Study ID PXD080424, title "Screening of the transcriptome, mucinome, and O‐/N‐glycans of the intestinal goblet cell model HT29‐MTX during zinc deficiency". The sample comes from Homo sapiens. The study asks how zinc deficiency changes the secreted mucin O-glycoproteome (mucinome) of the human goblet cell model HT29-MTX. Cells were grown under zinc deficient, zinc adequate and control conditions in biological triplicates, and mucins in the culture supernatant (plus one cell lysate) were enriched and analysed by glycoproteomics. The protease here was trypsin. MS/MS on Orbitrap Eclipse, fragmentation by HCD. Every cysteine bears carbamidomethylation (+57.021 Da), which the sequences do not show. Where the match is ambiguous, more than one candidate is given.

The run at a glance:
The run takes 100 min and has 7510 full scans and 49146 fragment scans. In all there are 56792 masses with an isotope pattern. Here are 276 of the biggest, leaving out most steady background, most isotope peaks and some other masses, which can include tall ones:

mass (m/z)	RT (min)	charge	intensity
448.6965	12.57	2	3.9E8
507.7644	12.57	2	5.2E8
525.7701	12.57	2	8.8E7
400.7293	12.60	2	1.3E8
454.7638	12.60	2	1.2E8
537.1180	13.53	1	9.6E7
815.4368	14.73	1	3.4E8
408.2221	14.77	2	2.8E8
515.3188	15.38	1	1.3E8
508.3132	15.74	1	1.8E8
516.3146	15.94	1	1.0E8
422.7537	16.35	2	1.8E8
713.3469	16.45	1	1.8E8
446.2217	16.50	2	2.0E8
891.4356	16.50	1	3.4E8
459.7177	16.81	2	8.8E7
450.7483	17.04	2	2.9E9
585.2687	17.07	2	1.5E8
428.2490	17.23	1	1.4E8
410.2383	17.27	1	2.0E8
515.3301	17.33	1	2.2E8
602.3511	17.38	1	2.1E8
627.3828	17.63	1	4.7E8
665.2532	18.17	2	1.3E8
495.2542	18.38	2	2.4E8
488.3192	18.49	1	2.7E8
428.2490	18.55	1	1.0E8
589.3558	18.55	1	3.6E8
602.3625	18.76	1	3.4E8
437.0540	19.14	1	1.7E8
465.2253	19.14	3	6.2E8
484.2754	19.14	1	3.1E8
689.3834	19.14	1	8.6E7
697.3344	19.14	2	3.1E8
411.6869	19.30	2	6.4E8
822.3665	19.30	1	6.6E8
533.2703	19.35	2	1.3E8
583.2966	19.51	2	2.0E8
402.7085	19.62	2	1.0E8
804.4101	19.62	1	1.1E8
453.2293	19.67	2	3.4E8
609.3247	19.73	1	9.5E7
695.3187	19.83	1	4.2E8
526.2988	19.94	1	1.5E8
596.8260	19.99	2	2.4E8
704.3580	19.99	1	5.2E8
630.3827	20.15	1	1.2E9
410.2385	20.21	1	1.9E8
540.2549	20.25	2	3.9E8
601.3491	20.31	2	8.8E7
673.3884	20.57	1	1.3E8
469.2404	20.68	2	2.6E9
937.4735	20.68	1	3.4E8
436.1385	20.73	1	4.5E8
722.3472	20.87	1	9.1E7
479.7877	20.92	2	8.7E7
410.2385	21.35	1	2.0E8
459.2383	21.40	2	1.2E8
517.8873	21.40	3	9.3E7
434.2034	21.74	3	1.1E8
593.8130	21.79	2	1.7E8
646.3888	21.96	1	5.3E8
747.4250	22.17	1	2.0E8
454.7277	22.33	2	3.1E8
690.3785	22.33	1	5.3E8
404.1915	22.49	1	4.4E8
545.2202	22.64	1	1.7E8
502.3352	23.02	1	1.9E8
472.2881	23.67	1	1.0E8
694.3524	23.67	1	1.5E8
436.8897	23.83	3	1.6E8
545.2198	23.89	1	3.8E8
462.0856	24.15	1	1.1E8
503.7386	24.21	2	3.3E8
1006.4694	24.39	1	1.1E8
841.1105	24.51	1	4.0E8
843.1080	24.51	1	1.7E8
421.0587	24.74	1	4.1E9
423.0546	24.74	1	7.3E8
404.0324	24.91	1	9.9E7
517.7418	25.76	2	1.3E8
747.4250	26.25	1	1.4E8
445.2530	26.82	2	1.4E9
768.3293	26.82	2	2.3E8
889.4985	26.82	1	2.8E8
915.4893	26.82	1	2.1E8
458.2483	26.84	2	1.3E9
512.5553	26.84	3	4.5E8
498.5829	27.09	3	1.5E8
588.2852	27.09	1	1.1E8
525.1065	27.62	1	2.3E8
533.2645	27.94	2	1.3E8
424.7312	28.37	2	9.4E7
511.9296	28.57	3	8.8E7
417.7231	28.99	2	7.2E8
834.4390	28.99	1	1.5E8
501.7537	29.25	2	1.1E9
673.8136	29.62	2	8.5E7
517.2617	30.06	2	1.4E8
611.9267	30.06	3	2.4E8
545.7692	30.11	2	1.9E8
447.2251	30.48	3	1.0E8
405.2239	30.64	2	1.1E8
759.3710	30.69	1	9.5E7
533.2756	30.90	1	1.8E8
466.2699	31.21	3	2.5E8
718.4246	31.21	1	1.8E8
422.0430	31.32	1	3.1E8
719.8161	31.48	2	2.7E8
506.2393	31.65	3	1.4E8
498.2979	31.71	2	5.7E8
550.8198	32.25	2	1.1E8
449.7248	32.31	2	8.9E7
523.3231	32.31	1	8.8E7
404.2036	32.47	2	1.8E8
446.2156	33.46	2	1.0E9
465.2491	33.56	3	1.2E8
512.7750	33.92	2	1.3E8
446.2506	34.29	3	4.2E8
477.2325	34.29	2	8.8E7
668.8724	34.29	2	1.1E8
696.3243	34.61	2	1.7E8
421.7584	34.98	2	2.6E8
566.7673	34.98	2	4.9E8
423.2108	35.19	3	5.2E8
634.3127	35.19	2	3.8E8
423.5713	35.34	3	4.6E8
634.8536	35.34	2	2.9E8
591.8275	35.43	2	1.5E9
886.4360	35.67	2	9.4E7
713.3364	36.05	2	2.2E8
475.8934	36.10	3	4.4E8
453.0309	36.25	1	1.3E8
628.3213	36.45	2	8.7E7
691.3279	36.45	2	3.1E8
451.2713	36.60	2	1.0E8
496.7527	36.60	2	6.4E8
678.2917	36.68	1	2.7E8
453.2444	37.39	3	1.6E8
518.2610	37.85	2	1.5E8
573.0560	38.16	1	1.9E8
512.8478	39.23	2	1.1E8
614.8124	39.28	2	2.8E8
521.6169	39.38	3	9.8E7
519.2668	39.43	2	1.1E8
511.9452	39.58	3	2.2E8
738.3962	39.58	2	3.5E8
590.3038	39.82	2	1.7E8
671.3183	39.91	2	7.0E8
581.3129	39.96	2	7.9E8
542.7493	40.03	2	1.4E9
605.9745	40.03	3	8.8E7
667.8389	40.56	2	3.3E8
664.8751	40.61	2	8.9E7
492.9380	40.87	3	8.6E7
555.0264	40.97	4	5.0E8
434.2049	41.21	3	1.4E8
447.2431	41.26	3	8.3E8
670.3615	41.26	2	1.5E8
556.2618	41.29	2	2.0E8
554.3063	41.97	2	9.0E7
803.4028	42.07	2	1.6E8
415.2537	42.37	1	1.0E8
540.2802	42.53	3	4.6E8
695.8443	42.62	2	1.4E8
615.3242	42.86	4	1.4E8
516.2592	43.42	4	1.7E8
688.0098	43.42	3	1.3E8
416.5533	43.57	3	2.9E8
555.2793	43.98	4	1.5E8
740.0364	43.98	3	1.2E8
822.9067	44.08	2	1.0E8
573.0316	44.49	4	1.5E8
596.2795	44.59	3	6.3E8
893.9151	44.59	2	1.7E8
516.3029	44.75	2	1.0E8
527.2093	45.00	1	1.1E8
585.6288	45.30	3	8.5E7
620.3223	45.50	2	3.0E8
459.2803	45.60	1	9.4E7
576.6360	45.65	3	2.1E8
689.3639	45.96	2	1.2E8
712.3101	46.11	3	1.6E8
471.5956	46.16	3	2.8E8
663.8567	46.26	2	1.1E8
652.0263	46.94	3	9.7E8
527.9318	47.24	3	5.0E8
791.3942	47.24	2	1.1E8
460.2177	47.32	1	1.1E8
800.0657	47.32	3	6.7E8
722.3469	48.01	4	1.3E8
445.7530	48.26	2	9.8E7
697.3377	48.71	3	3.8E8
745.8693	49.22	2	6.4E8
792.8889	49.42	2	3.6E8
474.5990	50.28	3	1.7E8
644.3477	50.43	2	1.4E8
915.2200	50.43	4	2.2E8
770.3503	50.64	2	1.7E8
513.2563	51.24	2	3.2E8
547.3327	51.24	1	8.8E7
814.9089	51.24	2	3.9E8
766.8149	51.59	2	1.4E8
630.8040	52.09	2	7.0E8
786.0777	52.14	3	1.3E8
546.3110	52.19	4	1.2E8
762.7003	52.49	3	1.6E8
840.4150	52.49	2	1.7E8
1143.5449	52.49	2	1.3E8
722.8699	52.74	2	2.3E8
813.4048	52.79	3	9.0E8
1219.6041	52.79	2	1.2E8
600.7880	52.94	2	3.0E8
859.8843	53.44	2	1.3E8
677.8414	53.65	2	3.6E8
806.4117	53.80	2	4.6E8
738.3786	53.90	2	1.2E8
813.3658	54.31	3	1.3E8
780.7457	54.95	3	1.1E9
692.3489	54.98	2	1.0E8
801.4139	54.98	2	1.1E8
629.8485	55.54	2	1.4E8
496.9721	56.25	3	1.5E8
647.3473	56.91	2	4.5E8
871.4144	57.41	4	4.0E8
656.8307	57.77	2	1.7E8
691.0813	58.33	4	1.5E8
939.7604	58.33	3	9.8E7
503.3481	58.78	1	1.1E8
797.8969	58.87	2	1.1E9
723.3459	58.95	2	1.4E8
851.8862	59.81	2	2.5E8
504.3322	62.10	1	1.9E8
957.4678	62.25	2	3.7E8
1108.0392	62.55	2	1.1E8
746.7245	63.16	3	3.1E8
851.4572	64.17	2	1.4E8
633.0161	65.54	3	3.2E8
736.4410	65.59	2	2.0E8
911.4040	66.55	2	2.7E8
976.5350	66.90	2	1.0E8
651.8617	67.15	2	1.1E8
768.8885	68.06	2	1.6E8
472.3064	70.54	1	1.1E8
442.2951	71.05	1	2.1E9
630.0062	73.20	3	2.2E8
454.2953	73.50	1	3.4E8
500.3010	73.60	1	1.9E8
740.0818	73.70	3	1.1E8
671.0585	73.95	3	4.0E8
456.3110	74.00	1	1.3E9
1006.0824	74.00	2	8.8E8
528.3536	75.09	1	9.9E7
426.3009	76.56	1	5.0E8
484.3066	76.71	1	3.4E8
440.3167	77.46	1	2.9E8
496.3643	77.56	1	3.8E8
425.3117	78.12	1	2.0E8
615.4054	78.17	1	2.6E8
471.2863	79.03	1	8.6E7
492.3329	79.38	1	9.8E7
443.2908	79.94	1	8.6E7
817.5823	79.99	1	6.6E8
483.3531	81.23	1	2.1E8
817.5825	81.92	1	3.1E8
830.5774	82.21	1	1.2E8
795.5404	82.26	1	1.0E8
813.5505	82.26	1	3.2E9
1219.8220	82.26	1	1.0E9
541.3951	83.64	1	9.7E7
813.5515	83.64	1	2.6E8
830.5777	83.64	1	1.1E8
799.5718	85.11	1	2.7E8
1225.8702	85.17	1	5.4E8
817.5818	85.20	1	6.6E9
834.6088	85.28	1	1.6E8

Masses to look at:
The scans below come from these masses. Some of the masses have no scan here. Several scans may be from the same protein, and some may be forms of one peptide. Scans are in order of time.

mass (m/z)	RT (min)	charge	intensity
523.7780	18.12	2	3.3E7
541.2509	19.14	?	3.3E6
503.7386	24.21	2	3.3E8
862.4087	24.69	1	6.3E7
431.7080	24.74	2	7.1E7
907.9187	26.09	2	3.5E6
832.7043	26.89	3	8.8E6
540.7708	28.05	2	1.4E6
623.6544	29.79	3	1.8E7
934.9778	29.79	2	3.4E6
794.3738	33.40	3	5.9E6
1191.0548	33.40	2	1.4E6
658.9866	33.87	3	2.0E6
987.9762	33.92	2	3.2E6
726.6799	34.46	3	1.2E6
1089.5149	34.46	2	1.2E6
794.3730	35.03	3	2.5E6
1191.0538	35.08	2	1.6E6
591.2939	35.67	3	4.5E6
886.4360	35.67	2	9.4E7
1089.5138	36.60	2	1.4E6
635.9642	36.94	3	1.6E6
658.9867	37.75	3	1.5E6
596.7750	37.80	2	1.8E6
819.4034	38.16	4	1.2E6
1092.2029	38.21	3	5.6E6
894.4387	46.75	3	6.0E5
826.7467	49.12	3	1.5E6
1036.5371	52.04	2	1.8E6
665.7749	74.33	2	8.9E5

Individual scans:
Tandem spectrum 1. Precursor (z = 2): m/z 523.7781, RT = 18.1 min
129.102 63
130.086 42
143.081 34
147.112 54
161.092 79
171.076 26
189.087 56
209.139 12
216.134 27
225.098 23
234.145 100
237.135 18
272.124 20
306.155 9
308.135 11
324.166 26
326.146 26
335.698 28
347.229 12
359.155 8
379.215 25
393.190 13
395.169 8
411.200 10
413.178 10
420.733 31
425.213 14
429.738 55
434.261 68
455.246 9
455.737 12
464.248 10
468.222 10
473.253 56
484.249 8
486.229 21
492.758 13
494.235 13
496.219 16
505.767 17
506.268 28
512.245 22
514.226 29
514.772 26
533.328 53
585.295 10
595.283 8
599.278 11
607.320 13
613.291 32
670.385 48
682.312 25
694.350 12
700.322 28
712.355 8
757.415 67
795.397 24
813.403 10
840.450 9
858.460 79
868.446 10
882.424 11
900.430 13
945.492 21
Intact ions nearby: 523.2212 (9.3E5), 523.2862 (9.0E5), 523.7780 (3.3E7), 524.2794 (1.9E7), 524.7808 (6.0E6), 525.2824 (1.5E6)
Proposed peptides: {"TSTSHVSISK": "confident, 99%"}
Ions assigned: y1-18 (129.102); y1-17 (130.086); y1 (147.112); a2 (161.092); b2-18 (171.076); b2 (189.087); int HV-28 (209.139); y2-18 (216.134); int SH (225.098); y2 (234.145); int HV (237.135); b3-18 (272.124); int SHV-18 (306.155); int TSH-18 (308.135); int SHV (324.166); int TSH (326.146); y6(2+) (335.698); y3 (347.229); b4-18 (359.155); y7(2+) (379.215); int SHVS (411.200); int STSH (413.178); y8-18(2+) (420.733); int TSHV (425.213); y8(2+) (429.738); y4 (434.261); y9-18(2+) (464.248); y9(2+) (473.253); a5 (486.229); b5-18 (496.219); b5 (514.226); precursor-18(2+) (514.772); y5 (533.328); a6 (585.295); b6-18 (595.283); b6 (613.291); y6 (670.385); b7-18 (682.312); b7 (700.322); y7 (757.415); b8-18 (795.397); b8 (813.403); y8-18 (840.450); y8 (858.460); b9-18 (882.424); b9 (900.430); y9 (945.492)

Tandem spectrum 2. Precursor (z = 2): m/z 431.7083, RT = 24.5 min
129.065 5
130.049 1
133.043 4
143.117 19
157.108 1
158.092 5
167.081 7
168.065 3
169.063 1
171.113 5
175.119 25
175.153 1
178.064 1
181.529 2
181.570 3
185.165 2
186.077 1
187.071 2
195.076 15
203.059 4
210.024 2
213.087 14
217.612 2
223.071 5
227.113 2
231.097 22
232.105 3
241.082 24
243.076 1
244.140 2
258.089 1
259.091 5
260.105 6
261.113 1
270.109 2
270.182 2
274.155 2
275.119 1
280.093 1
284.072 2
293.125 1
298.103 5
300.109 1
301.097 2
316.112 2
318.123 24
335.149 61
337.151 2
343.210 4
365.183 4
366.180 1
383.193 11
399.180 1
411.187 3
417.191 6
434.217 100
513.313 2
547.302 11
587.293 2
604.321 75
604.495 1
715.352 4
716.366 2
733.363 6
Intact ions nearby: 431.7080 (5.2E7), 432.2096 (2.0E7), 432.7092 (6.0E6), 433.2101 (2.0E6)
Proposed peptides: {"EEGLVCR": "confident, 99%"}
Ions assigned: imm. C(cam) (133.043); int GL-28 (143.117); y1-18 (157.108); y1-17 (158.092); int GL (171.113); y1 (175.119); int EG (187.071); a2 (231.097); b2-18 (241.082); b2 (259.091); int VC (260.105); int GLV (270.182); y4(2+) (274.155); b3-18 (298.103); b3 (316.112); y2-17 (318.123); y2 (335.149); b4-18 (411.187); y3-17 (417.191); y3 (434.217); y4 (547.302); y5-17 (587.293); y5 (604.321); y6-18 (715.352); y6 (733.363)

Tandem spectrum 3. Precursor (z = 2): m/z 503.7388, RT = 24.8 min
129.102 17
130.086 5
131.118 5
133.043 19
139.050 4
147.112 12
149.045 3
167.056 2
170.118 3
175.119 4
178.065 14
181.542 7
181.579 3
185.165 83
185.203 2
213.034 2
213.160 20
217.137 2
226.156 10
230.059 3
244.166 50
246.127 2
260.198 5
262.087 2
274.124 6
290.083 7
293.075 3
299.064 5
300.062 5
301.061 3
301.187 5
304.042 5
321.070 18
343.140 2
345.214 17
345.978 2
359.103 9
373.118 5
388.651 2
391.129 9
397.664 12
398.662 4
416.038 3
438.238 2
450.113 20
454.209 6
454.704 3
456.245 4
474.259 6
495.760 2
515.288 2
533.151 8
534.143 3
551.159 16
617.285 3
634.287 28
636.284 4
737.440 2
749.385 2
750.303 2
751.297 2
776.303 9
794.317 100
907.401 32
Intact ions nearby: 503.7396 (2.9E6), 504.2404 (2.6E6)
Proposed peptides: {"VLCCETPK": "confident, 99%"}
Ions assigned: y1-18 (129.102); y1-17 (130.086); imm. C(cam) (133.043); y1 (147.112); a2 (185.165); b2 (213.160); y2-18 (226.156); y2 (244.166); int LC-28 (246.127); int CE-28 (262.087); int LC (274.124); int CE (290.083); int CC-28 (293.075); int CC (321.070); y3 (345.214); int CET-18 (373.118); y6-18(2+) (388.651); int CET (391.129); y6(2+) (397.664); int CCE (450.113); y7(2+) (454.209); y4-18 (456.245); y4 (474.259); int CCET (551.159); y5 (634.287); y6-18 (776.303); y6 (794.317); y7 (907.401)

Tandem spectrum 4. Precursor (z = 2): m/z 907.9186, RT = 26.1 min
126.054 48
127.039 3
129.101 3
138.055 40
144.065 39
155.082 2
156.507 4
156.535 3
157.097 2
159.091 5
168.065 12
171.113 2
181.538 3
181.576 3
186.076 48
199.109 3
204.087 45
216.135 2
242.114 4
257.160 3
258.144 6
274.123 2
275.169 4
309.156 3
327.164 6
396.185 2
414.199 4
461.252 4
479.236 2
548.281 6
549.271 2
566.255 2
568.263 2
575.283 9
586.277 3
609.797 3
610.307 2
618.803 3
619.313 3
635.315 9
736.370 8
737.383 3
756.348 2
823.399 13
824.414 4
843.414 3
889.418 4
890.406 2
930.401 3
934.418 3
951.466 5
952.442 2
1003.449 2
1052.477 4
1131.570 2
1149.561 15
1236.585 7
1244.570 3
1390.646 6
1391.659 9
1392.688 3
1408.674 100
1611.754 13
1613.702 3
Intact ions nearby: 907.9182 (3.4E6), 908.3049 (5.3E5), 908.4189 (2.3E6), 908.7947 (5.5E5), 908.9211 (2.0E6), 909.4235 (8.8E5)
Proposed peptides: {"ATSPTQSTSSWQK with O-linked sugar of composition HexNAc2 (+406.159 Da); the site is not settled": "probable, 90%"}
Ions assigned: y1-18 (129.101); oxonium HexNAc fragment (138.055); oxonium HexNAc fragment (144.065); b2-18 (155.082); imm. W (159.091); oxonium HexNAc-2H2O (168.065); int PT-28 (171.113); oxonium HexNAc-H2O (186.076); int PT (199.109); oxonium HexNAc (204.087); b3-18 (242.114); y2-18 (257.160); y2-17 (258.144); y2 (275.169); int SPTQ (414.199); y3 (461.252); y4 (548.281); b6-18 (568.263); y10(2+) (575.283); b6 (586.277); y11-18(2+) (609.797); y11(2+) (618.803); y5 (635.315); y6 (736.370); b8-18 (756.348); y7 (823.399); b10-18 (930.401); y8-17 (934.418); y8 (951.466); y10 (1149.561); y11 (1236.585); b12-18 (1244.570); Y0 (1408.674); Y1 (1611.754)

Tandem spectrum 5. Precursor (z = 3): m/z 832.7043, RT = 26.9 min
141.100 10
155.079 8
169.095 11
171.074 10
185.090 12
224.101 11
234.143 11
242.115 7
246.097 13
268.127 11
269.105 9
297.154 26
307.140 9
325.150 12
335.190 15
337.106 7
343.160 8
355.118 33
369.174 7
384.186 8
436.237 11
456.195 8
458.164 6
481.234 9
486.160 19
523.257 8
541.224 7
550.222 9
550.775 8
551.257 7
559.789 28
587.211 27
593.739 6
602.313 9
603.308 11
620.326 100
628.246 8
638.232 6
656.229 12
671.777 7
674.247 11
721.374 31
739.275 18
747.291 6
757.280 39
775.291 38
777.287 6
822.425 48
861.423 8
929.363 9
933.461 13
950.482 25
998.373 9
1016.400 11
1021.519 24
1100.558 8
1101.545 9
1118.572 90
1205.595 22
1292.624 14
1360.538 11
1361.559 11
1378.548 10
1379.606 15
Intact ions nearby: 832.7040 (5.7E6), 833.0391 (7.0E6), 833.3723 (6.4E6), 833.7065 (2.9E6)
Proposed peptides: {"GCHMTSTPGSTSSSPAQTTPSTTSK": "confident, 99%"}
Ions assigned: int PGS-18 (224.101); y2 (234.143); int PGS (242.115); int HM (269.105); int PAQ (297.154); y3 (335.190); b3-18 (337.106); int STPG (343.160); b3 (355.118); int SPAQ (384.186); y4 (436.237); a4 (458.164); b4 (486.160); b11-18(2+) (550.222); y11-18(2+) (550.775); y11(2+) (559.789); b5 (587.211); b12-18(2+) (593.739); y6-18 (602.313); y12(2+) (603.308); y6 (620.326); b6-18 (656.229); b6 (674.247); y7 (721.374); a7 (747.291); b7-18 (757.280); b7 (775.291); y8 (822.425); y18(2+) (861.423); b9 (929.363); y9-17 (933.461); y9 (950.482); b10-18 (998.373); b10 (1016.400); y10 (1021.519); y11-18 (1100.558); y11-17 (1101.545); y11 (1118.572); y12 (1205.595); y13 (1292.624); b14-18 (1360.538); b14 (1378.548)

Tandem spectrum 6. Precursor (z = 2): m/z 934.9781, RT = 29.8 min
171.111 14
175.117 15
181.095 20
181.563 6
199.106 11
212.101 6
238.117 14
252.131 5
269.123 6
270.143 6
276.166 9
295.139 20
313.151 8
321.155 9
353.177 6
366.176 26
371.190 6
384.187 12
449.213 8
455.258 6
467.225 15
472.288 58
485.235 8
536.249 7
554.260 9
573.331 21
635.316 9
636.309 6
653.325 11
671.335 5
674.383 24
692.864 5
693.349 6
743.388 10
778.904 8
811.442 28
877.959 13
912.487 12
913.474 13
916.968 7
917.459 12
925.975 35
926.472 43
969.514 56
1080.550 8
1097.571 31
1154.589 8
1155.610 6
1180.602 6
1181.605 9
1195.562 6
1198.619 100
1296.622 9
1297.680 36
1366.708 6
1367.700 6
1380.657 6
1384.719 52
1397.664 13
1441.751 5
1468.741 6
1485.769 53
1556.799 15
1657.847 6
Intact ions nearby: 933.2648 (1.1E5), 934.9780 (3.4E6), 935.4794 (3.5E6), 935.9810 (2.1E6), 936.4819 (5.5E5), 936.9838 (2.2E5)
Proposed peptides: {"GGPTATSVTQGTHTTPVTR": "confident, 99%"}
Ions assigned: int PT-28 (171.111); y1 (175.117); int PT-18 (181.095); int PT (199.106); b3 (212.101); int PTA (270.143); y2 (276.166); b4-18 (295.139); b4 (313.151); b5-18 (366.176); int PTAT (371.190); b5 (384.187); y4-17 (455.258); b6-18 (467.225); y4 (472.288); b6 (485.235); b7-18 (554.260); y5 (573.331); b8-18 (653.325); b8 (671.335); y6 (674.383); y13(2+) (692.864); y14(2+) (743.388); y15(2+) (778.904); y7 (811.442); y17(2+) (877.959); y8 (912.487); precursor-18(2+) (925.975); precursor-17(2+) (926.472); y9 (969.514); y10-17 (1080.550); y10 (1097.571); y11-18 (1180.602); y11-17 (1181.605); b13 (1195.562); y11 (1198.619); b14 (1296.622); y12 (1297.680); y13-18 (1366.708); y13-17 (1367.700); b15-17 (1380.657); y13 (1384.719); b15 (1397.664); y14-17 (1468.741); y14 (1485.769); y15 (1556.799); y16 (1657.847)

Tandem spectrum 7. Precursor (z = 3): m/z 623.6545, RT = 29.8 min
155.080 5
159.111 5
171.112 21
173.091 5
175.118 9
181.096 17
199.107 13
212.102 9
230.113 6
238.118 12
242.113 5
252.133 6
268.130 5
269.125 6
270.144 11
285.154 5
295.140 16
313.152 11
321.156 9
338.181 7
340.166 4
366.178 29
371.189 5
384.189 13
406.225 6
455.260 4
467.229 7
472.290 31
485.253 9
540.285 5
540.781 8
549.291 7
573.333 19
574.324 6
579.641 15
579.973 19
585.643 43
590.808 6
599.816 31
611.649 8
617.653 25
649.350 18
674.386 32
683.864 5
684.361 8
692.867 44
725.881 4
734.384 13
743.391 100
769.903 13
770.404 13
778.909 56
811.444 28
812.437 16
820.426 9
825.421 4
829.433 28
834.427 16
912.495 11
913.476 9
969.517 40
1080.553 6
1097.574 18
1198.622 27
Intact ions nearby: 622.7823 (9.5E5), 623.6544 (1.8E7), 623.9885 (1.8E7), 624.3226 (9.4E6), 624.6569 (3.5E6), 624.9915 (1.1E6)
Same neutral mass as scan 6, in a different charge state and at about the same time. Shared peaks include that scan's y7, y8, y9, y10, y11, y13(2+), y14(2+) and y15(2+).
Proposed peptides: {"GGPTATSVTQGTHTTPVTR": "confident, 99%"}
Ions assigned: int PT-28 (171.112); y1 (175.118); int PT (199.107); b3 (212.102); int TQ (230.113); int PTA-18 (252.133); int PTA (270.144); a4 (285.154); b4-18 (295.140); b4 (313.152); b5-18 (366.178); b5 (384.189); y7(2+) (406.225); y4-17 (455.260); b6-18 (467.229); y4 (472.290); y10-18(2+) (540.285); y10-17(2+) (540.781); y10(2+) (549.291); y5 (573.333); y17(3+) (585.643); y11-18(2+) (590.808); y11(2+) (599.816); precursor-18(3+) (617.653); y12(2+) (649.350); y6 (674.386); y13-18(2+) (683.864); y13-18(2+) 13C (684.361); y13(2+) (692.867); y14-18(2+) (734.384); y14(2+) (743.391); y15-18(2+) (769.903); y15-18(2+) 13C (770.404); y15(2+) (778.909); y7 (811.444); y16-18(2+) (820.426); y16(2+) (829.433); y8 (912.495); y9 (969.517); y10-17 (1080.553); y10 (1097.574); y11 (1198.622)

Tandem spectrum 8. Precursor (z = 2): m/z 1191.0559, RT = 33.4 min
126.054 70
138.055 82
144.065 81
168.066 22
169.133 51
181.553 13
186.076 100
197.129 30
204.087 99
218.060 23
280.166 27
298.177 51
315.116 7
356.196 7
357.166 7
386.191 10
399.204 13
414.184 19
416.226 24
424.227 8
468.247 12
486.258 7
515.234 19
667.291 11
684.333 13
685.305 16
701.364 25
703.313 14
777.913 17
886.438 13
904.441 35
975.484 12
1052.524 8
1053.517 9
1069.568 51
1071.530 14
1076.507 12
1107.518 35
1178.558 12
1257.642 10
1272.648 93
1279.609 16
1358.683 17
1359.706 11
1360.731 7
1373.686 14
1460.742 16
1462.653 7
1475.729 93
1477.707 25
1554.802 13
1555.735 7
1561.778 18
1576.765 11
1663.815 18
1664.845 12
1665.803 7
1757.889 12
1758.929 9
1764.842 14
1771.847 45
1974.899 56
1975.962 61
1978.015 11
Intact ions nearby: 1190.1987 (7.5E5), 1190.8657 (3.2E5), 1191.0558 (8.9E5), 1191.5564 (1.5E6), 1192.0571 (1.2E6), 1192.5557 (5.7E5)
Proposed peptides: {"GCPVTSTPVTAPSTPSGR with O-linked sugar of composition HexNAc3 (+609.238 Da); the site is not settled": "probable, 90%"}
Ions assigned: oxonium HexNAc fragment (138.055); oxonium HexNAc fragment (144.065); oxonium HexNAc-2H2O (168.066); int PV-28 (169.133); oxonium HexNAc-H2O (186.076); int PV (197.129); oxonium HexNAc (204.087); b2 (218.060); int PVT-18 (280.166); int PVT (298.177); b3 (315.116); y4-17 (399.204); b4 (414.184); y4 (416.226); int PVTST (486.258); b5 (515.234); y7-17 (684.333); b7-18 (685.305); y7 (701.364); b7 (703.313); y16(2+) (777.913); Y0(2+) (886.438); y11-17 (1052.524); b11-18 (1053.517); y11 (1069.568); b11 (1071.530); y13 (1257.642); y14 (1358.683); y16 (1554.802); Y0 (1771.847)

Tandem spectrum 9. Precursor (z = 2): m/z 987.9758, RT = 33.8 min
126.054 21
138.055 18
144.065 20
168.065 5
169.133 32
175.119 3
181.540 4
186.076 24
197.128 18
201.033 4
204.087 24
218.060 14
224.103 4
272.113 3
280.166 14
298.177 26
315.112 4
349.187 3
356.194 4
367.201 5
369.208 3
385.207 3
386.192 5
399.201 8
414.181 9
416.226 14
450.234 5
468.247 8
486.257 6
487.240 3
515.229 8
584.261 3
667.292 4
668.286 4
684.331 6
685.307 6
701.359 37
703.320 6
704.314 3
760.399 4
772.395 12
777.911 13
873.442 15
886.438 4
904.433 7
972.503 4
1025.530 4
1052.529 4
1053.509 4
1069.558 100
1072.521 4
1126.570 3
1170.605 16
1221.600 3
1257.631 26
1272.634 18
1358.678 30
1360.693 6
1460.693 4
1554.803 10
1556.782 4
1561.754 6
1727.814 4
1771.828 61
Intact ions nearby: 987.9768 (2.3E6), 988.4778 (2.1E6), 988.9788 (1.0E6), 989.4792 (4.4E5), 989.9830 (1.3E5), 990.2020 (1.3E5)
Proposed peptides: {"GCPVTSTPVTAPSTPSGR plus O-linked sugar of composition HexNAc1 (+203.079 Da), site not determined": "probable, 90%"}
Ions assigned: oxonium HexNAc fragment (138.055); oxonium HexNAc fragment (144.065); oxonium HexNAc-2H2O (168.065); int PV-28 (169.133); y1 (175.119); oxonium HexNAc-H2O (186.076); int PV (197.128); oxonium HexNAc (204.087); b2 (218.060); int PVT-18 (280.166); int PVT (298.177); b3 (315.112); int PVTS (385.207); y4-17 (399.201); b4 (414.181); y4 (416.226); int PVTST (486.257); b5 (515.229); y7-17 (684.331); y7 (701.359); y8 (772.395); y16(2+) (777.911); y9 (873.442); Y0(2+) (886.438); y10 (972.503); y11-17 (1052.529); b11-18 (1053.509); y11 (1069.558); y12 (1170.605); y13 (1257.631); y14 (1358.678); y16 (1554.803)

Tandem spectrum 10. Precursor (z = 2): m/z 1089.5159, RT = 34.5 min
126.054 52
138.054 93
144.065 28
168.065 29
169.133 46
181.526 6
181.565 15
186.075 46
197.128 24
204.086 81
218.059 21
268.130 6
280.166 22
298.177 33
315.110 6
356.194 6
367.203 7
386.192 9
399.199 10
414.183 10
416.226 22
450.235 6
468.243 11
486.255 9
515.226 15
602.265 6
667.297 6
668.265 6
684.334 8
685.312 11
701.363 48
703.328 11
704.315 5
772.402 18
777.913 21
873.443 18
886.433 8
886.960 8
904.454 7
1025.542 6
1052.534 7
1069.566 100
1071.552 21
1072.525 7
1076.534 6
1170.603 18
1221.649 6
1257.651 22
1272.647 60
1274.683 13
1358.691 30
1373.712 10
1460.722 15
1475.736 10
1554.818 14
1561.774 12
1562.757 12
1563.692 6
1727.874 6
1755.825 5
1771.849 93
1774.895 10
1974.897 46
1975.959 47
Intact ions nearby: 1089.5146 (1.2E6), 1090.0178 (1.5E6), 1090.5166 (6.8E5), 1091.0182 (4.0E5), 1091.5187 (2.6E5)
Proposed peptides: {"GCPVTSTPVTAPSTPSGR plus O-linked sugar of composition HexNAc2 (+406.159 Da), site not determined": "probable, 90%"}
Ions assigned: oxonium HexNAc fragment (138.054); oxonium HexNAc fragment (144.065); oxonium HexNAc-2H2O (168.065); int PV-28 (169.133); oxonium HexNAc-H2O (186.075); int PV (197.128); oxonium HexNAc (204.086); b2 (218.059); int PVT-18 (280.166); int PVT (298.177); b3 (315.110); y4-17 (399.199); b4 (414.183); y4 (416.226); int PVTST (486.255); b5 (515.226); b6 (602.265); y7-17 (684.334); y7 (701.363); y8 (772.402); y16(2+) (777.913); y9 (873.443); Y0(2+) (886.433); y11-17 (1052.534); y11 (1069.566); y12 (1170.603); y13 (1257.651); y14 (1358.691); y16 (1554.818); Y0 (1771.849)

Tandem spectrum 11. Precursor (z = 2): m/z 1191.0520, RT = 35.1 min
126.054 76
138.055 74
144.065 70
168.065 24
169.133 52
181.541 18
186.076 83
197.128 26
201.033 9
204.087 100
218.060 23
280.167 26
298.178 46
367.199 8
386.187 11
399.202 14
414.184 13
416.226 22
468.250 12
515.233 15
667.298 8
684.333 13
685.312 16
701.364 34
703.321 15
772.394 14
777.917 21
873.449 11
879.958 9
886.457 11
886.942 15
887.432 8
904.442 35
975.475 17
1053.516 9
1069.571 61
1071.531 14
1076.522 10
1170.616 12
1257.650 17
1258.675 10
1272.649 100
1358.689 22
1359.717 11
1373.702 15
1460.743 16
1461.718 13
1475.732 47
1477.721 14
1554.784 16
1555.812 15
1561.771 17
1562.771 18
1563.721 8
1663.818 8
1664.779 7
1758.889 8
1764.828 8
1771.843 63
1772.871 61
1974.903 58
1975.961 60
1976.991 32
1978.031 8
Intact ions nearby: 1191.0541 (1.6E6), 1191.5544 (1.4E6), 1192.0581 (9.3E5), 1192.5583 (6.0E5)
Proposed peptides: {"GCPVTSTPVTAPSTPSGR with O-linked sugar of composition HexNAc3 (+609.238 Da); the site is not settled": "probable, 90%"}
Ions assigned: oxonium HexNAc fragment (138.055); oxonium HexNAc fragment (144.065); oxonium HexNAc-2H2O (168.065); int PV-28 (169.133); oxonium HexNAc-H2O (186.076); int PV (197.128); oxonium HexNAc (204.087); b2 (218.060); int PVT-18 (280.167); int PVT (298.178); a4 (386.187); y4-17 (399.202); b4 (414.184); y4 (416.226); b5 (515.233); y7-17 (684.333); y7 (701.364); b7 (703.321); y8 (772.394); y16(2+) (777.917); y9 (873.449); b11-18 (1053.516); y11 (1069.571); b11 (1071.531); y12 (1170.616); y13 (1257.650); y14 (1358.689); Y0 (1771.843)

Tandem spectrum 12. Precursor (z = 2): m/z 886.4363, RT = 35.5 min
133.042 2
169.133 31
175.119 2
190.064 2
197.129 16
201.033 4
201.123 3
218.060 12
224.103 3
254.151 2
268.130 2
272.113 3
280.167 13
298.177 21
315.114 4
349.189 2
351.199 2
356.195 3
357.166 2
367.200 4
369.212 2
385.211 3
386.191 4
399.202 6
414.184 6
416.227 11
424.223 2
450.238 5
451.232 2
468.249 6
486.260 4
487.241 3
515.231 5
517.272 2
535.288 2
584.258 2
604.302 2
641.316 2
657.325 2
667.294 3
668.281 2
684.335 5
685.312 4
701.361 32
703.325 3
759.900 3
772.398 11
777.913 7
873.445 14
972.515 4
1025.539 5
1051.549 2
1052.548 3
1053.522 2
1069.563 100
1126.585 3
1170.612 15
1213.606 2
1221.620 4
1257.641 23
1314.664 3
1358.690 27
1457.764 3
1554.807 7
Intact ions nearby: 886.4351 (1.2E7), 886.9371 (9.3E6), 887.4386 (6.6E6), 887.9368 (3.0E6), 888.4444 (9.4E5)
Proposed peptides: {"GCPVTSTPVTAPSTPSGR": "confident, 99%"}
Ions assigned: imm. C(cam) (133.042); int PV-28 (169.133); y1 (175.119); a2 (190.064); int PV (197.129); int VT (201.123); b2 (218.060); int PVT-18 (280.167); int PVT (298.177); b3 (315.114); int PVTA (369.212); int PVTS (385.211); y4-17 (399.202); b4 (414.184); y4 (416.227); int PVTST (486.260); b5 (515.231); y5 (517.272); y11(2+) (535.288); b6-18 (584.258); y6 (604.302); y7-17 (684.335); y7 (701.361); y8 (772.398); y16(2+) (777.913); y9 (873.445); y10 (972.515); y11-18 (1051.549); y11-17 (1052.548); b11-18 (1053.522); y11 (1069.563); y12 (1170.612); y13 (1257.641); y14 (1358.690); y15 (1457.764); y16 (1554.807)

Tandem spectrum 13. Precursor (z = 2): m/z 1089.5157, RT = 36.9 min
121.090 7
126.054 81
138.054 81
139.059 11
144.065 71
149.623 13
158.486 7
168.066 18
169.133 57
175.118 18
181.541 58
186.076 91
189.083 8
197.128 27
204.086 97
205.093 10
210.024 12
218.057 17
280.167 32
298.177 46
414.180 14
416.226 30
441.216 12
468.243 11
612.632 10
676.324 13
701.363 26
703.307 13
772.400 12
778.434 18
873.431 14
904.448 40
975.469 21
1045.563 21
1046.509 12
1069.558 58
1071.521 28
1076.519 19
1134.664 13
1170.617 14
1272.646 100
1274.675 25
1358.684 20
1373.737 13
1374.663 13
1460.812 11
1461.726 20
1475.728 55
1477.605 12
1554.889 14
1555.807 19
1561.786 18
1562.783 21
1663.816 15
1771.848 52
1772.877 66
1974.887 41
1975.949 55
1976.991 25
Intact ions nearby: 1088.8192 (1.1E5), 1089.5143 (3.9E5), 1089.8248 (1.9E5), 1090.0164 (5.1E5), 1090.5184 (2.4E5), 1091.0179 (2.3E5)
Proposed peptides: {"GCPVTSTPVTAPSTPSGR with O-linked sugar of composition HexNAc2 (+406.159 Da) (unlocalised)": "probable, 90%"}
Ions assigned: oxonium HexNAc fragment (138.054); oxonium HexNAc fragment 13C (139.059); oxonium HexNAc fragment (144.065); oxonium HexNAc-2H2O (168.066); y1 (175.118); oxonium HexNAc-H2O (186.076); oxonium HexNAc (204.086); b2 (218.057); int PVT-18 (280.167); int PVT (298.177); b4 (414.180); y4 (416.226); y7 (701.363); b7 (703.307); y8 (772.400); y9 (873.431); y11 (1069.558); b11 (1071.521); y12 (1170.617); y14 (1358.684); Y0 (1771.848)

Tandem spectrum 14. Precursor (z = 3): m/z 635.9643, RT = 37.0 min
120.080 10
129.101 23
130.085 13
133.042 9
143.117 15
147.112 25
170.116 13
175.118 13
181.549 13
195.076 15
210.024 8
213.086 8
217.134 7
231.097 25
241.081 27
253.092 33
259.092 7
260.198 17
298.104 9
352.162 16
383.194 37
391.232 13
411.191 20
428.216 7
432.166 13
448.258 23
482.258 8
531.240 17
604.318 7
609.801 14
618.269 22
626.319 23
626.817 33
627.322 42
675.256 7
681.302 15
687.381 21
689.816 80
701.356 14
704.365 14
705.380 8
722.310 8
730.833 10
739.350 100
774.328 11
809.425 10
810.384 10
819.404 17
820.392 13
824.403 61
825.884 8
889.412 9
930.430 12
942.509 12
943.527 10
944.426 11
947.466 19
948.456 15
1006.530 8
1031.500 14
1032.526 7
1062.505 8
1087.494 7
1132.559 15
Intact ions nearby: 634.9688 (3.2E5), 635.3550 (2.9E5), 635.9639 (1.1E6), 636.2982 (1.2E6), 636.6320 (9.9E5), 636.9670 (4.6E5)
Proposed peptides: {"EEGLVCRN(+0.98)QDQQGPFK": "probable, 85%", "EEGLVCRNQ(+0.98)DQQGPFK": "unlikely, 10%"}
Ions assigned for the first candidate: imm. F (120.080); y1-17 (130.085); imm. C(cam) (133.042); y1 (147.112); a2 (231.097); b2-18 (241.081); b2 (259.092); b3-18 (298.104); y3 (391.232); b4-18 (411.191); int CRN(+0.98) (432.166); y4 (448.258); int VCRN(+0.98) (531.240); y10(2+) (609.801); y11-17(2+) (681.302); y11(2+) (689.816); y6 (704.365); y12-17(2+) (730.833); y12(2+) (739.350); y7 (819.404); y14(2+) (824.403); y8-17 (930.430); y8 (947.466); y9 (1062.505); b9 (1087.494)

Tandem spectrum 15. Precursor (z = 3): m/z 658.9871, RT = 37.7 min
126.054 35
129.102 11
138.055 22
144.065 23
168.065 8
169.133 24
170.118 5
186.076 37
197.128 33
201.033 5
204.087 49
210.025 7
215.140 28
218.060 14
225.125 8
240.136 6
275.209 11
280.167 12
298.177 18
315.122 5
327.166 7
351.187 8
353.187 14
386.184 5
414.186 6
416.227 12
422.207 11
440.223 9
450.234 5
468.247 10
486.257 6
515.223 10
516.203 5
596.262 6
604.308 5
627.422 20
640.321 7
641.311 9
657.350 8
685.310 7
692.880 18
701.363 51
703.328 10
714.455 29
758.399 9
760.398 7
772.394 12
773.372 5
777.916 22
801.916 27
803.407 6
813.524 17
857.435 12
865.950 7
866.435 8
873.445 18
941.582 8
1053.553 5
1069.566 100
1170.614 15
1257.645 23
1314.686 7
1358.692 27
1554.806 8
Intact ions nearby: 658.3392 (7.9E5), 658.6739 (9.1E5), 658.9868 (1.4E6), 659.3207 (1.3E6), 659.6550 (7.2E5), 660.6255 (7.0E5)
Proposed peptides: no confident match

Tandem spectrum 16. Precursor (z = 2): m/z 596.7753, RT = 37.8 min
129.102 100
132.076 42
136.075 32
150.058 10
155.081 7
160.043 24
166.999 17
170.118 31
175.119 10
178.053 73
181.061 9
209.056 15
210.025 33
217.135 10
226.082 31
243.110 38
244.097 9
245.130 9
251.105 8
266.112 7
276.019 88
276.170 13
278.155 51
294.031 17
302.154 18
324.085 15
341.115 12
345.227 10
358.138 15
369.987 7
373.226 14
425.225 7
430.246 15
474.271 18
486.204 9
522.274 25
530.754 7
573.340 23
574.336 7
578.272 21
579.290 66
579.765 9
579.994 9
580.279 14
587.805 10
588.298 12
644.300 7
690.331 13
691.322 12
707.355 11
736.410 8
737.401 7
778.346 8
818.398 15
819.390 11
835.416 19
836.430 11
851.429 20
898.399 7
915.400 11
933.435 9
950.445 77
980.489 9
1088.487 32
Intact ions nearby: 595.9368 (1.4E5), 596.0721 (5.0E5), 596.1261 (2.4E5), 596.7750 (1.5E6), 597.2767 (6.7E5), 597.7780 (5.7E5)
Proposed peptides: {"NQDQQGPFKM": "confident, 99%"}
Ions assigned: y1 (150.058); b2-17 (226.082); b2 (243.110); y2 (278.155); int GPF (302.154); b3-17 (341.115); b3 (358.138); int PFK (373.226); y3 (425.225); int GPFK (430.246); b4 (486.204); y4 (522.274); y9-18(2+) (530.754); y5 (579.290); y6-17 (690.331); y6 (707.355); y7-17 (818.398); y7 (835.416); b8 (915.400); y8 (950.445)

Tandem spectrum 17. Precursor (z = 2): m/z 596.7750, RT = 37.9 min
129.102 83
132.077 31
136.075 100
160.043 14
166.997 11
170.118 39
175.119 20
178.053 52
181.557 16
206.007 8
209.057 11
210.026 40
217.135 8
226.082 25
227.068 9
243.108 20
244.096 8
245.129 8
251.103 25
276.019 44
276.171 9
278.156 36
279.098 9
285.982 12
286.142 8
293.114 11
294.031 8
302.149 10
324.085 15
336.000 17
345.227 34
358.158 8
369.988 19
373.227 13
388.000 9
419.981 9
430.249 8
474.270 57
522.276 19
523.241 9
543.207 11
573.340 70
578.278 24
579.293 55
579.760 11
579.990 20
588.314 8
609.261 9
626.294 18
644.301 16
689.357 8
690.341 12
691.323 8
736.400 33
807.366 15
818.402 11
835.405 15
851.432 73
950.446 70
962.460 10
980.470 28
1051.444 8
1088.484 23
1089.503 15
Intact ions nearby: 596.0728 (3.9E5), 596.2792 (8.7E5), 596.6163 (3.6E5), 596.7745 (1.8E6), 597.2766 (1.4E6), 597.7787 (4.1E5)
Same precursor as scan 16 and at about the same time. The peaks in common include that scan's b2, y2, y4, y5, y7 and y8.
Proposed peptides: {"NQDQQGPFKM": "confident, 99%"}
Ions assigned: b2-17 (226.082); b2 (243.108); y2 (278.156); y4 (522.276); y5 (579.293); y6-17 (690.341); y7-17 (818.402); y7 (835.405); y8 (950.446)

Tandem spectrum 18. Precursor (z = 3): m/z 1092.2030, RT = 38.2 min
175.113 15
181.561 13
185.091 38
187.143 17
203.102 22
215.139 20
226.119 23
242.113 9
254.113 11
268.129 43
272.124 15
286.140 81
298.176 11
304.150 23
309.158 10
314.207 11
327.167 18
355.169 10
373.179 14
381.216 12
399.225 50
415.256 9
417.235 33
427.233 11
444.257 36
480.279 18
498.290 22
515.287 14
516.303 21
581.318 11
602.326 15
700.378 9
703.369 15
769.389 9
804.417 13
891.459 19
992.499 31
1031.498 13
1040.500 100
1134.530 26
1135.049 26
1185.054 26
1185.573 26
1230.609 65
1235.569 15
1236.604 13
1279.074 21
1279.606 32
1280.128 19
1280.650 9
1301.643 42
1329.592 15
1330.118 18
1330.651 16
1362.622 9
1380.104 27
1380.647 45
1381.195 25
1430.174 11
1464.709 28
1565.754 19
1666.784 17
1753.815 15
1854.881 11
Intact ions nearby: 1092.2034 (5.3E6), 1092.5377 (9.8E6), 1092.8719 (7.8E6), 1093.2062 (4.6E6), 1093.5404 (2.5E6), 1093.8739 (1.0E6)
Proposed peptides: {"TTTLVTTSTTSTPQTSTTYAHTTSTTSAPTAR": "confident, 99%"}
Ions assigned: b2-18 (185.091); int TL-28 (187.143); b2 (203.102); int TL (215.139); int PQ (226.119); b3-18 (286.140); b3 (304.150); int TPQ-18 (309.158); int TLV (314.207); int TPQ (327.167); b4-18 (399.225); int TTLV (415.256); b4 (417.235); y4-17 (427.233); y4 (444.257); b5-18 (498.290); y5 (515.287); b5 (516.303); y6 (602.326); b7-18 (700.378); y7 (703.369); y8 (804.417); y9 (891.459); y10 (992.499); y20-18(2+) (1031.498); y20(2+) (1040.500); y22(2+) (1134.530); y23(2+) (1185.054); y12 (1230.609); y24(2+) (1235.569); y13 (1301.643); b27(2+) (1380.647); y14 (1464.709); y15 (1565.754); y16 (1666.784); y17 (1753.815); y18 (1854.881)

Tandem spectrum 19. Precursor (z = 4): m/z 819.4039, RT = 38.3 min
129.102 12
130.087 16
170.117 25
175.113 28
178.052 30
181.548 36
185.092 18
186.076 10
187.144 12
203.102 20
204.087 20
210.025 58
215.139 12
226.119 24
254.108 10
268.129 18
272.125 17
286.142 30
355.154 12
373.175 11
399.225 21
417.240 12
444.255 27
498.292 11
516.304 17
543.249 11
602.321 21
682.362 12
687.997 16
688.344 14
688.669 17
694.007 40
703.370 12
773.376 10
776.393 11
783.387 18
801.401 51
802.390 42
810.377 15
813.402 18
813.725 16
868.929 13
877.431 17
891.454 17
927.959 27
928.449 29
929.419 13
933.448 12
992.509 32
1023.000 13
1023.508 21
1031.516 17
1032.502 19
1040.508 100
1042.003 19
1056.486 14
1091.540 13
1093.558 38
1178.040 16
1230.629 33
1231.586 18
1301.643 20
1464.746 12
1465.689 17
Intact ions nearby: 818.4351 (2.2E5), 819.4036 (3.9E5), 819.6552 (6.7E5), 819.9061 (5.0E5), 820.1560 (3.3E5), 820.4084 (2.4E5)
Same neutral mass as scan 18, in a different charge state and at about the same time. Shared peaks include scan 18's y4, y6, y7, y9, y10, y12, y13 and y20(2+).
Proposed peptides: {"TTTLVTTSTTSTPQTSTTYAHTTSTTSAPTAR": "probable, 90%"}
Ions assigned: b2-18 (185.092); b2 (203.102); b3-18 (286.142); b4-18 (399.225); b4 (417.240); y4 (444.255); b5-18 (498.292); b5 (516.304); y6 (602.321); y20(3+) (694.007); y7 (703.370); y15(2+) (783.387); y17-17(2+) (868.929); y17(2+) (877.431); y9 (891.454); y18(2+) (927.959); y10 (992.509); y20-18(2+) (1031.516); y20(2+) (1040.508); b21(2+) (1091.540); y11 (1093.558); y12 (1230.629); y13 (1301.643); y14 (1464.746)

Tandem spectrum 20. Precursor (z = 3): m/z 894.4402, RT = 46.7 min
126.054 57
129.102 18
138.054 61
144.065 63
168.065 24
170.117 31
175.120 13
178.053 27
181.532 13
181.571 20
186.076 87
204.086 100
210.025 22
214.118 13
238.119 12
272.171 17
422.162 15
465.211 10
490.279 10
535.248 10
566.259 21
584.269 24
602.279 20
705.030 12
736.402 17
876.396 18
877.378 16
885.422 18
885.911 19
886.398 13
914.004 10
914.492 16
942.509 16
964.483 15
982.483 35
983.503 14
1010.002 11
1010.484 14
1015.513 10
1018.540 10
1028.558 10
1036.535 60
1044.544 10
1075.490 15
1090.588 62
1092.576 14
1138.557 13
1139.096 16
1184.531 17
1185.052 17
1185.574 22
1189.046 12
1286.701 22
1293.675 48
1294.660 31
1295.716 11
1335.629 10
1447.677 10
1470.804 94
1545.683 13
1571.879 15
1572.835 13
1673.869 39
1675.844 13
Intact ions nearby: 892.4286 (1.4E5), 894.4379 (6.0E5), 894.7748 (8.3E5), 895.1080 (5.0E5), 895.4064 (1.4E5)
Proposed peptides: {"TSGPGTTPSPVPTTSTIFAPR with O-linked sugar of composition HexNAc3 (+609.238 Da) (unlocalised)": "probable, 90%"}
Ions assigned: oxonium HexNAc fragment (138.054); oxonium HexNAc fragment (144.065); oxonium HexNAc-2H2O (168.065); y1 (175.120); oxonium HexNAc-H2O (186.076); oxonium HexNAc (204.086); y2 (272.171); y4 (490.279); b7-18 (584.269); b7 (602.279); y18(2+) (914.004); y19(2+) (942.509); b11-18 (964.483); b11 (982.483); Y0(2+) (1036.535); y10 (1090.588); y12 (1286.701); y14 (1470.804)

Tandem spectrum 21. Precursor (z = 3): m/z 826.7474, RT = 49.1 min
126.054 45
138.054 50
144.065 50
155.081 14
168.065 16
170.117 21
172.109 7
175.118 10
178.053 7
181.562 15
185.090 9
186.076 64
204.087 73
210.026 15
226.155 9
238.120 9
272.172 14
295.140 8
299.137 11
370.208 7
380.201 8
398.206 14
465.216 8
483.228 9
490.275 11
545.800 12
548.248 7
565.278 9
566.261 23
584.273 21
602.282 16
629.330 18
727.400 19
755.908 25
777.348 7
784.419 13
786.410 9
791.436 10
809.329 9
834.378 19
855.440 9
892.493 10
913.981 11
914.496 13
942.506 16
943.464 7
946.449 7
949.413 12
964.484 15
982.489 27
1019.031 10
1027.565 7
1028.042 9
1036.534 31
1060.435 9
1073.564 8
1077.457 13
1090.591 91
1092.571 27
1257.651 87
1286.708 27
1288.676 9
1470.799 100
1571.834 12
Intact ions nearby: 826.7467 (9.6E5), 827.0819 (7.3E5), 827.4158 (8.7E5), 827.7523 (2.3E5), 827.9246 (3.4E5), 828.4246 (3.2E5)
Proposed peptides: {"TSGPGTTPSPVPTTSTIFAPR + O-linked sugar of composition HexNAc2 (+406.159 Da) (site open)": "probable, 90%"}
Ions assigned: oxonium HexNAc fragment (138.054); oxonium HexNAc fragment (144.065); int GP (155.081); oxonium HexNAc-2H2O (168.065); y3(2+) (172.109); y1 (175.118); int PS (185.090); oxonium HexNAc-H2O (186.076); oxonium HexNAc (204.087); y2 (272.172); int SGPG (299.137); b6-18 (483.228); y4 (490.275); y10(2+) (545.800); b7-18 (584.273); b7 (602.282); y14-17(2+) (727.400); y15(2+) (786.410); y7 (791.436); y8 (892.493); y18(2+) (913.981); y19(2+) (942.506); b11-18 (964.484); b11 (982.489); Y0(2+) (1036.534); y10-17 (1073.564); y10 (1090.591); y12 (1286.708); y14 (1470.799); y15 (1571.834)

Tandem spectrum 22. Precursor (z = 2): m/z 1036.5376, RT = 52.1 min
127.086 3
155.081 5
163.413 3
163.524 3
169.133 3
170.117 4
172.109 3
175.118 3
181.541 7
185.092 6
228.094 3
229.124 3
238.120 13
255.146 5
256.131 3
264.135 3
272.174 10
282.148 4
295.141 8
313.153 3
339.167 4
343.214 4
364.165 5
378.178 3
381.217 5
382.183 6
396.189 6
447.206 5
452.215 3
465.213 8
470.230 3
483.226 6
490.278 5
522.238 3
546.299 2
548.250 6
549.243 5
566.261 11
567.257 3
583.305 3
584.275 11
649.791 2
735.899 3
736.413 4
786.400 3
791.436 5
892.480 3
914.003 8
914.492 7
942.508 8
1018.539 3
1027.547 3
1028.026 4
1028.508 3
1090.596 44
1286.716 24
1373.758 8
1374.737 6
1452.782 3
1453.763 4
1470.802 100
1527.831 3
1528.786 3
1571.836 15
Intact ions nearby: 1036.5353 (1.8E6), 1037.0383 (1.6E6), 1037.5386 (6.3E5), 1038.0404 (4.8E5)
Proposed peptides: {"TSGPGTTPSPVPTTSTIFAPR": "confident, 99%"}
Ions assigned: int GP-28 (127.086); int GP (155.081); y1 (175.118); int PS (185.092); b3-18 (228.094); int PGT-18 (238.120); y2-17 (255.146); int PGT (256.131); int PSP-18 (264.135); y2 (272.174); int PSP (282.148); int GPGT (313.153); y3 (343.214); int PSPV (381.217); b6-18 (483.226); y4 (490.278); b7-18 (584.275); y14(2+) (735.899); y7 (791.436); y8 (892.480); y18(2+) (914.003); y19(2+) (942.508); precursor-18(2+) (1027.547); precursor-17(2+) (1028.026); y10 (1090.596); y12 (1286.716); y13 (1373.758); y14-18 (1452.782); y14-17 (1453.763); y14 (1470.802); y15 (1571.836)

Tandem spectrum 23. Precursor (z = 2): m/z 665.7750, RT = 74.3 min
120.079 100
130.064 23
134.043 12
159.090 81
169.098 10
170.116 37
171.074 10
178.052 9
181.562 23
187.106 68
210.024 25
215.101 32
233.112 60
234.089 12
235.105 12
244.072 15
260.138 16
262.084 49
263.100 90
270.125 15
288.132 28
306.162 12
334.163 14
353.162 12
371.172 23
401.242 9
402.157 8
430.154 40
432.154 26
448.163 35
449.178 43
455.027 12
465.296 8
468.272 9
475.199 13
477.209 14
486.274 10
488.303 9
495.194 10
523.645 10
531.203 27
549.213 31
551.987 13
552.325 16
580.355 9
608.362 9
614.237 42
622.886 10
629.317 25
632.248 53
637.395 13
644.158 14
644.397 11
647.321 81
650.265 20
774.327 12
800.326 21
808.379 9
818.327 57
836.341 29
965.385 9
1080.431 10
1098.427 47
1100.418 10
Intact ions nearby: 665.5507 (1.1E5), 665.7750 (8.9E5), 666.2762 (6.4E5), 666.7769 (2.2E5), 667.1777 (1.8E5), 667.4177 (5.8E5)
Proposed peptides: {"CTWTTWFDVD": "confident, 99%"}
Ions assigned: imm. F (120.079); y1 (134.043); imm. W (159.090); y2-18 (215.101); y2 (233.112); a2 (234.089); int FD-28 (235.105); b2-18 (244.072); int TW-28 (260.138); b2 (262.084); int FD (263.100); int TW-18 (270.125); int TW (288.132); b3-18 (430.154); b3 (448.163); int WFD (449.178); b4-18 (531.203); b4 (549.213); b5-18 (632.248); b5 (650.265); b6-18 (818.327); b6 (836.341); b7-18 (965.385); b8-18 (1080.431); b8 (1098.427)

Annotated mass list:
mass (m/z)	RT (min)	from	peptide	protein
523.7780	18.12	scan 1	TSTSHVSISK	MUC5AC
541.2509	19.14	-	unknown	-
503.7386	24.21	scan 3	VLCCETPK	MUC5AC
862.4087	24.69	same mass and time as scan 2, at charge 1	EEGLVCR	MUC5AC
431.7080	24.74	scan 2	EEGLVCR	MUC5AC
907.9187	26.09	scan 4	ATSPTQSTSSWQK and O-linked sugar of composition HexNAc2 (+406.159 Da), position not fixed by the fragments	MUC5AC
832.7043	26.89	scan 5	GCHMTSTPGSTSSSPAQTTPSTTSK	MUC5AC
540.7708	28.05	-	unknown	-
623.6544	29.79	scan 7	GGPTATSVTQGTHTTPVTR	MUC5AC
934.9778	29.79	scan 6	GGPTATSVTQGTHTTPVTR	MUC5AC
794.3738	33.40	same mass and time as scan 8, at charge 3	GCPVTSTPVTAPSTPSGR, carrying O-linked sugar of composition HexNAc3 (+609.238 Da) at an undetermined site	MUC5AC
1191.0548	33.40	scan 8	GCPVTSTPVTAPSTPSGR plus O-linked sugar of composition HexNAc3 (+609.238 Da), site not determined	MUC5AC
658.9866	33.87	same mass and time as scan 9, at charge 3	GCPVTSTPVTAPSTPSGR with O-linked sugar of composition HexNAc1 (+203.079 Da) (unlocalised)	MUC5AC
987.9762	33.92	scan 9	GCPVTSTPVTAPSTPSGR with O-linked sugar of composition HexNAc1 (+203.079 Da); the site is not settled	MUC5AC
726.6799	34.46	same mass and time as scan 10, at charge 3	GCPVTSTPVTAPSTPSGR with O-linked sugar of composition HexNAc2 (+406.159 Da) (unlocalised)	MUC5AC
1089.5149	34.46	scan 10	GCPVTSTPVTAPSTPSGR plus O-linked sugar of composition HexNAc2 (+406.159 Da), site not determined	MUC5AC
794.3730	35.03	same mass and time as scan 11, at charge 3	GCPVTSTPVTAPSTPSGR plus O-linked sugar of composition HexNAc3 (+609.238 Da), site not determined	MUC5AC
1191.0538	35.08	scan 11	GCPVTSTPVTAPSTPSGR and O-linked sugar of composition HexNAc3 (+609.238 Da), position not fixed by the fragments	MUC5AC
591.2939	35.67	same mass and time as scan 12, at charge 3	GCPVTSTPVTAPSTPSGR	MUC5AC
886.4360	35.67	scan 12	GCPVTSTPVTAPSTPSGR	MUC5AC
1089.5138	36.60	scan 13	GCPVTSTPVTAPSTPSGR, carrying O-linked sugar of composition HexNAc2 (+406.159 Da) at an undetermined site	MUC5AC
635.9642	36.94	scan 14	EEGLVCRN(+0.98)QDQQGPFK (site uncertain)	MUC5AC
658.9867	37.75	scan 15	unknown	-
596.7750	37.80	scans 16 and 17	NQDQQGPFKM	MUC5AC
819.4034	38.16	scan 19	TTTLVTTSTTSTPQTSTTYAHTTSTTSAPTAR	MUC5AC
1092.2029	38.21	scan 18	TTTLVTTSTTSTPQTSTTYAHTTSTTSAPTAR	MUC5AC
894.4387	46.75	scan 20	TSGPGTTPSPVPTTSTIFAPR + O-linked sugar of composition HexNAc3 (+609.238 Da) (site open)	MUC5AC
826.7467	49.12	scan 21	TSGPGTTPSPVPTTSTIFAPR + O-linked sugar of composition HexNAc2 (+406.159 Da) (site open)	MUC5AC
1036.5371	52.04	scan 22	TSGPGTTPSPVPTTSTIFAPR	MUC5AC
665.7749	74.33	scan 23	CTWTTWFDVD	MUC5AC

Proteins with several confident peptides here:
- Scans 1, 2, 3, 4, 5, 6, 7, 8, 9, 10, 11, 12, 13, 14, 16, 17, 18, 19, 20, 21, 22 and 23: 12 peptides of Mucin-5AC (MUC5AC, P98088). These scans cover residues 1814-1830, 1846-1870, 2096-2114, 2120-2129, 2211-2249, 2252-2283, 3149-3169 and 3202-3211 of its 5654 residues.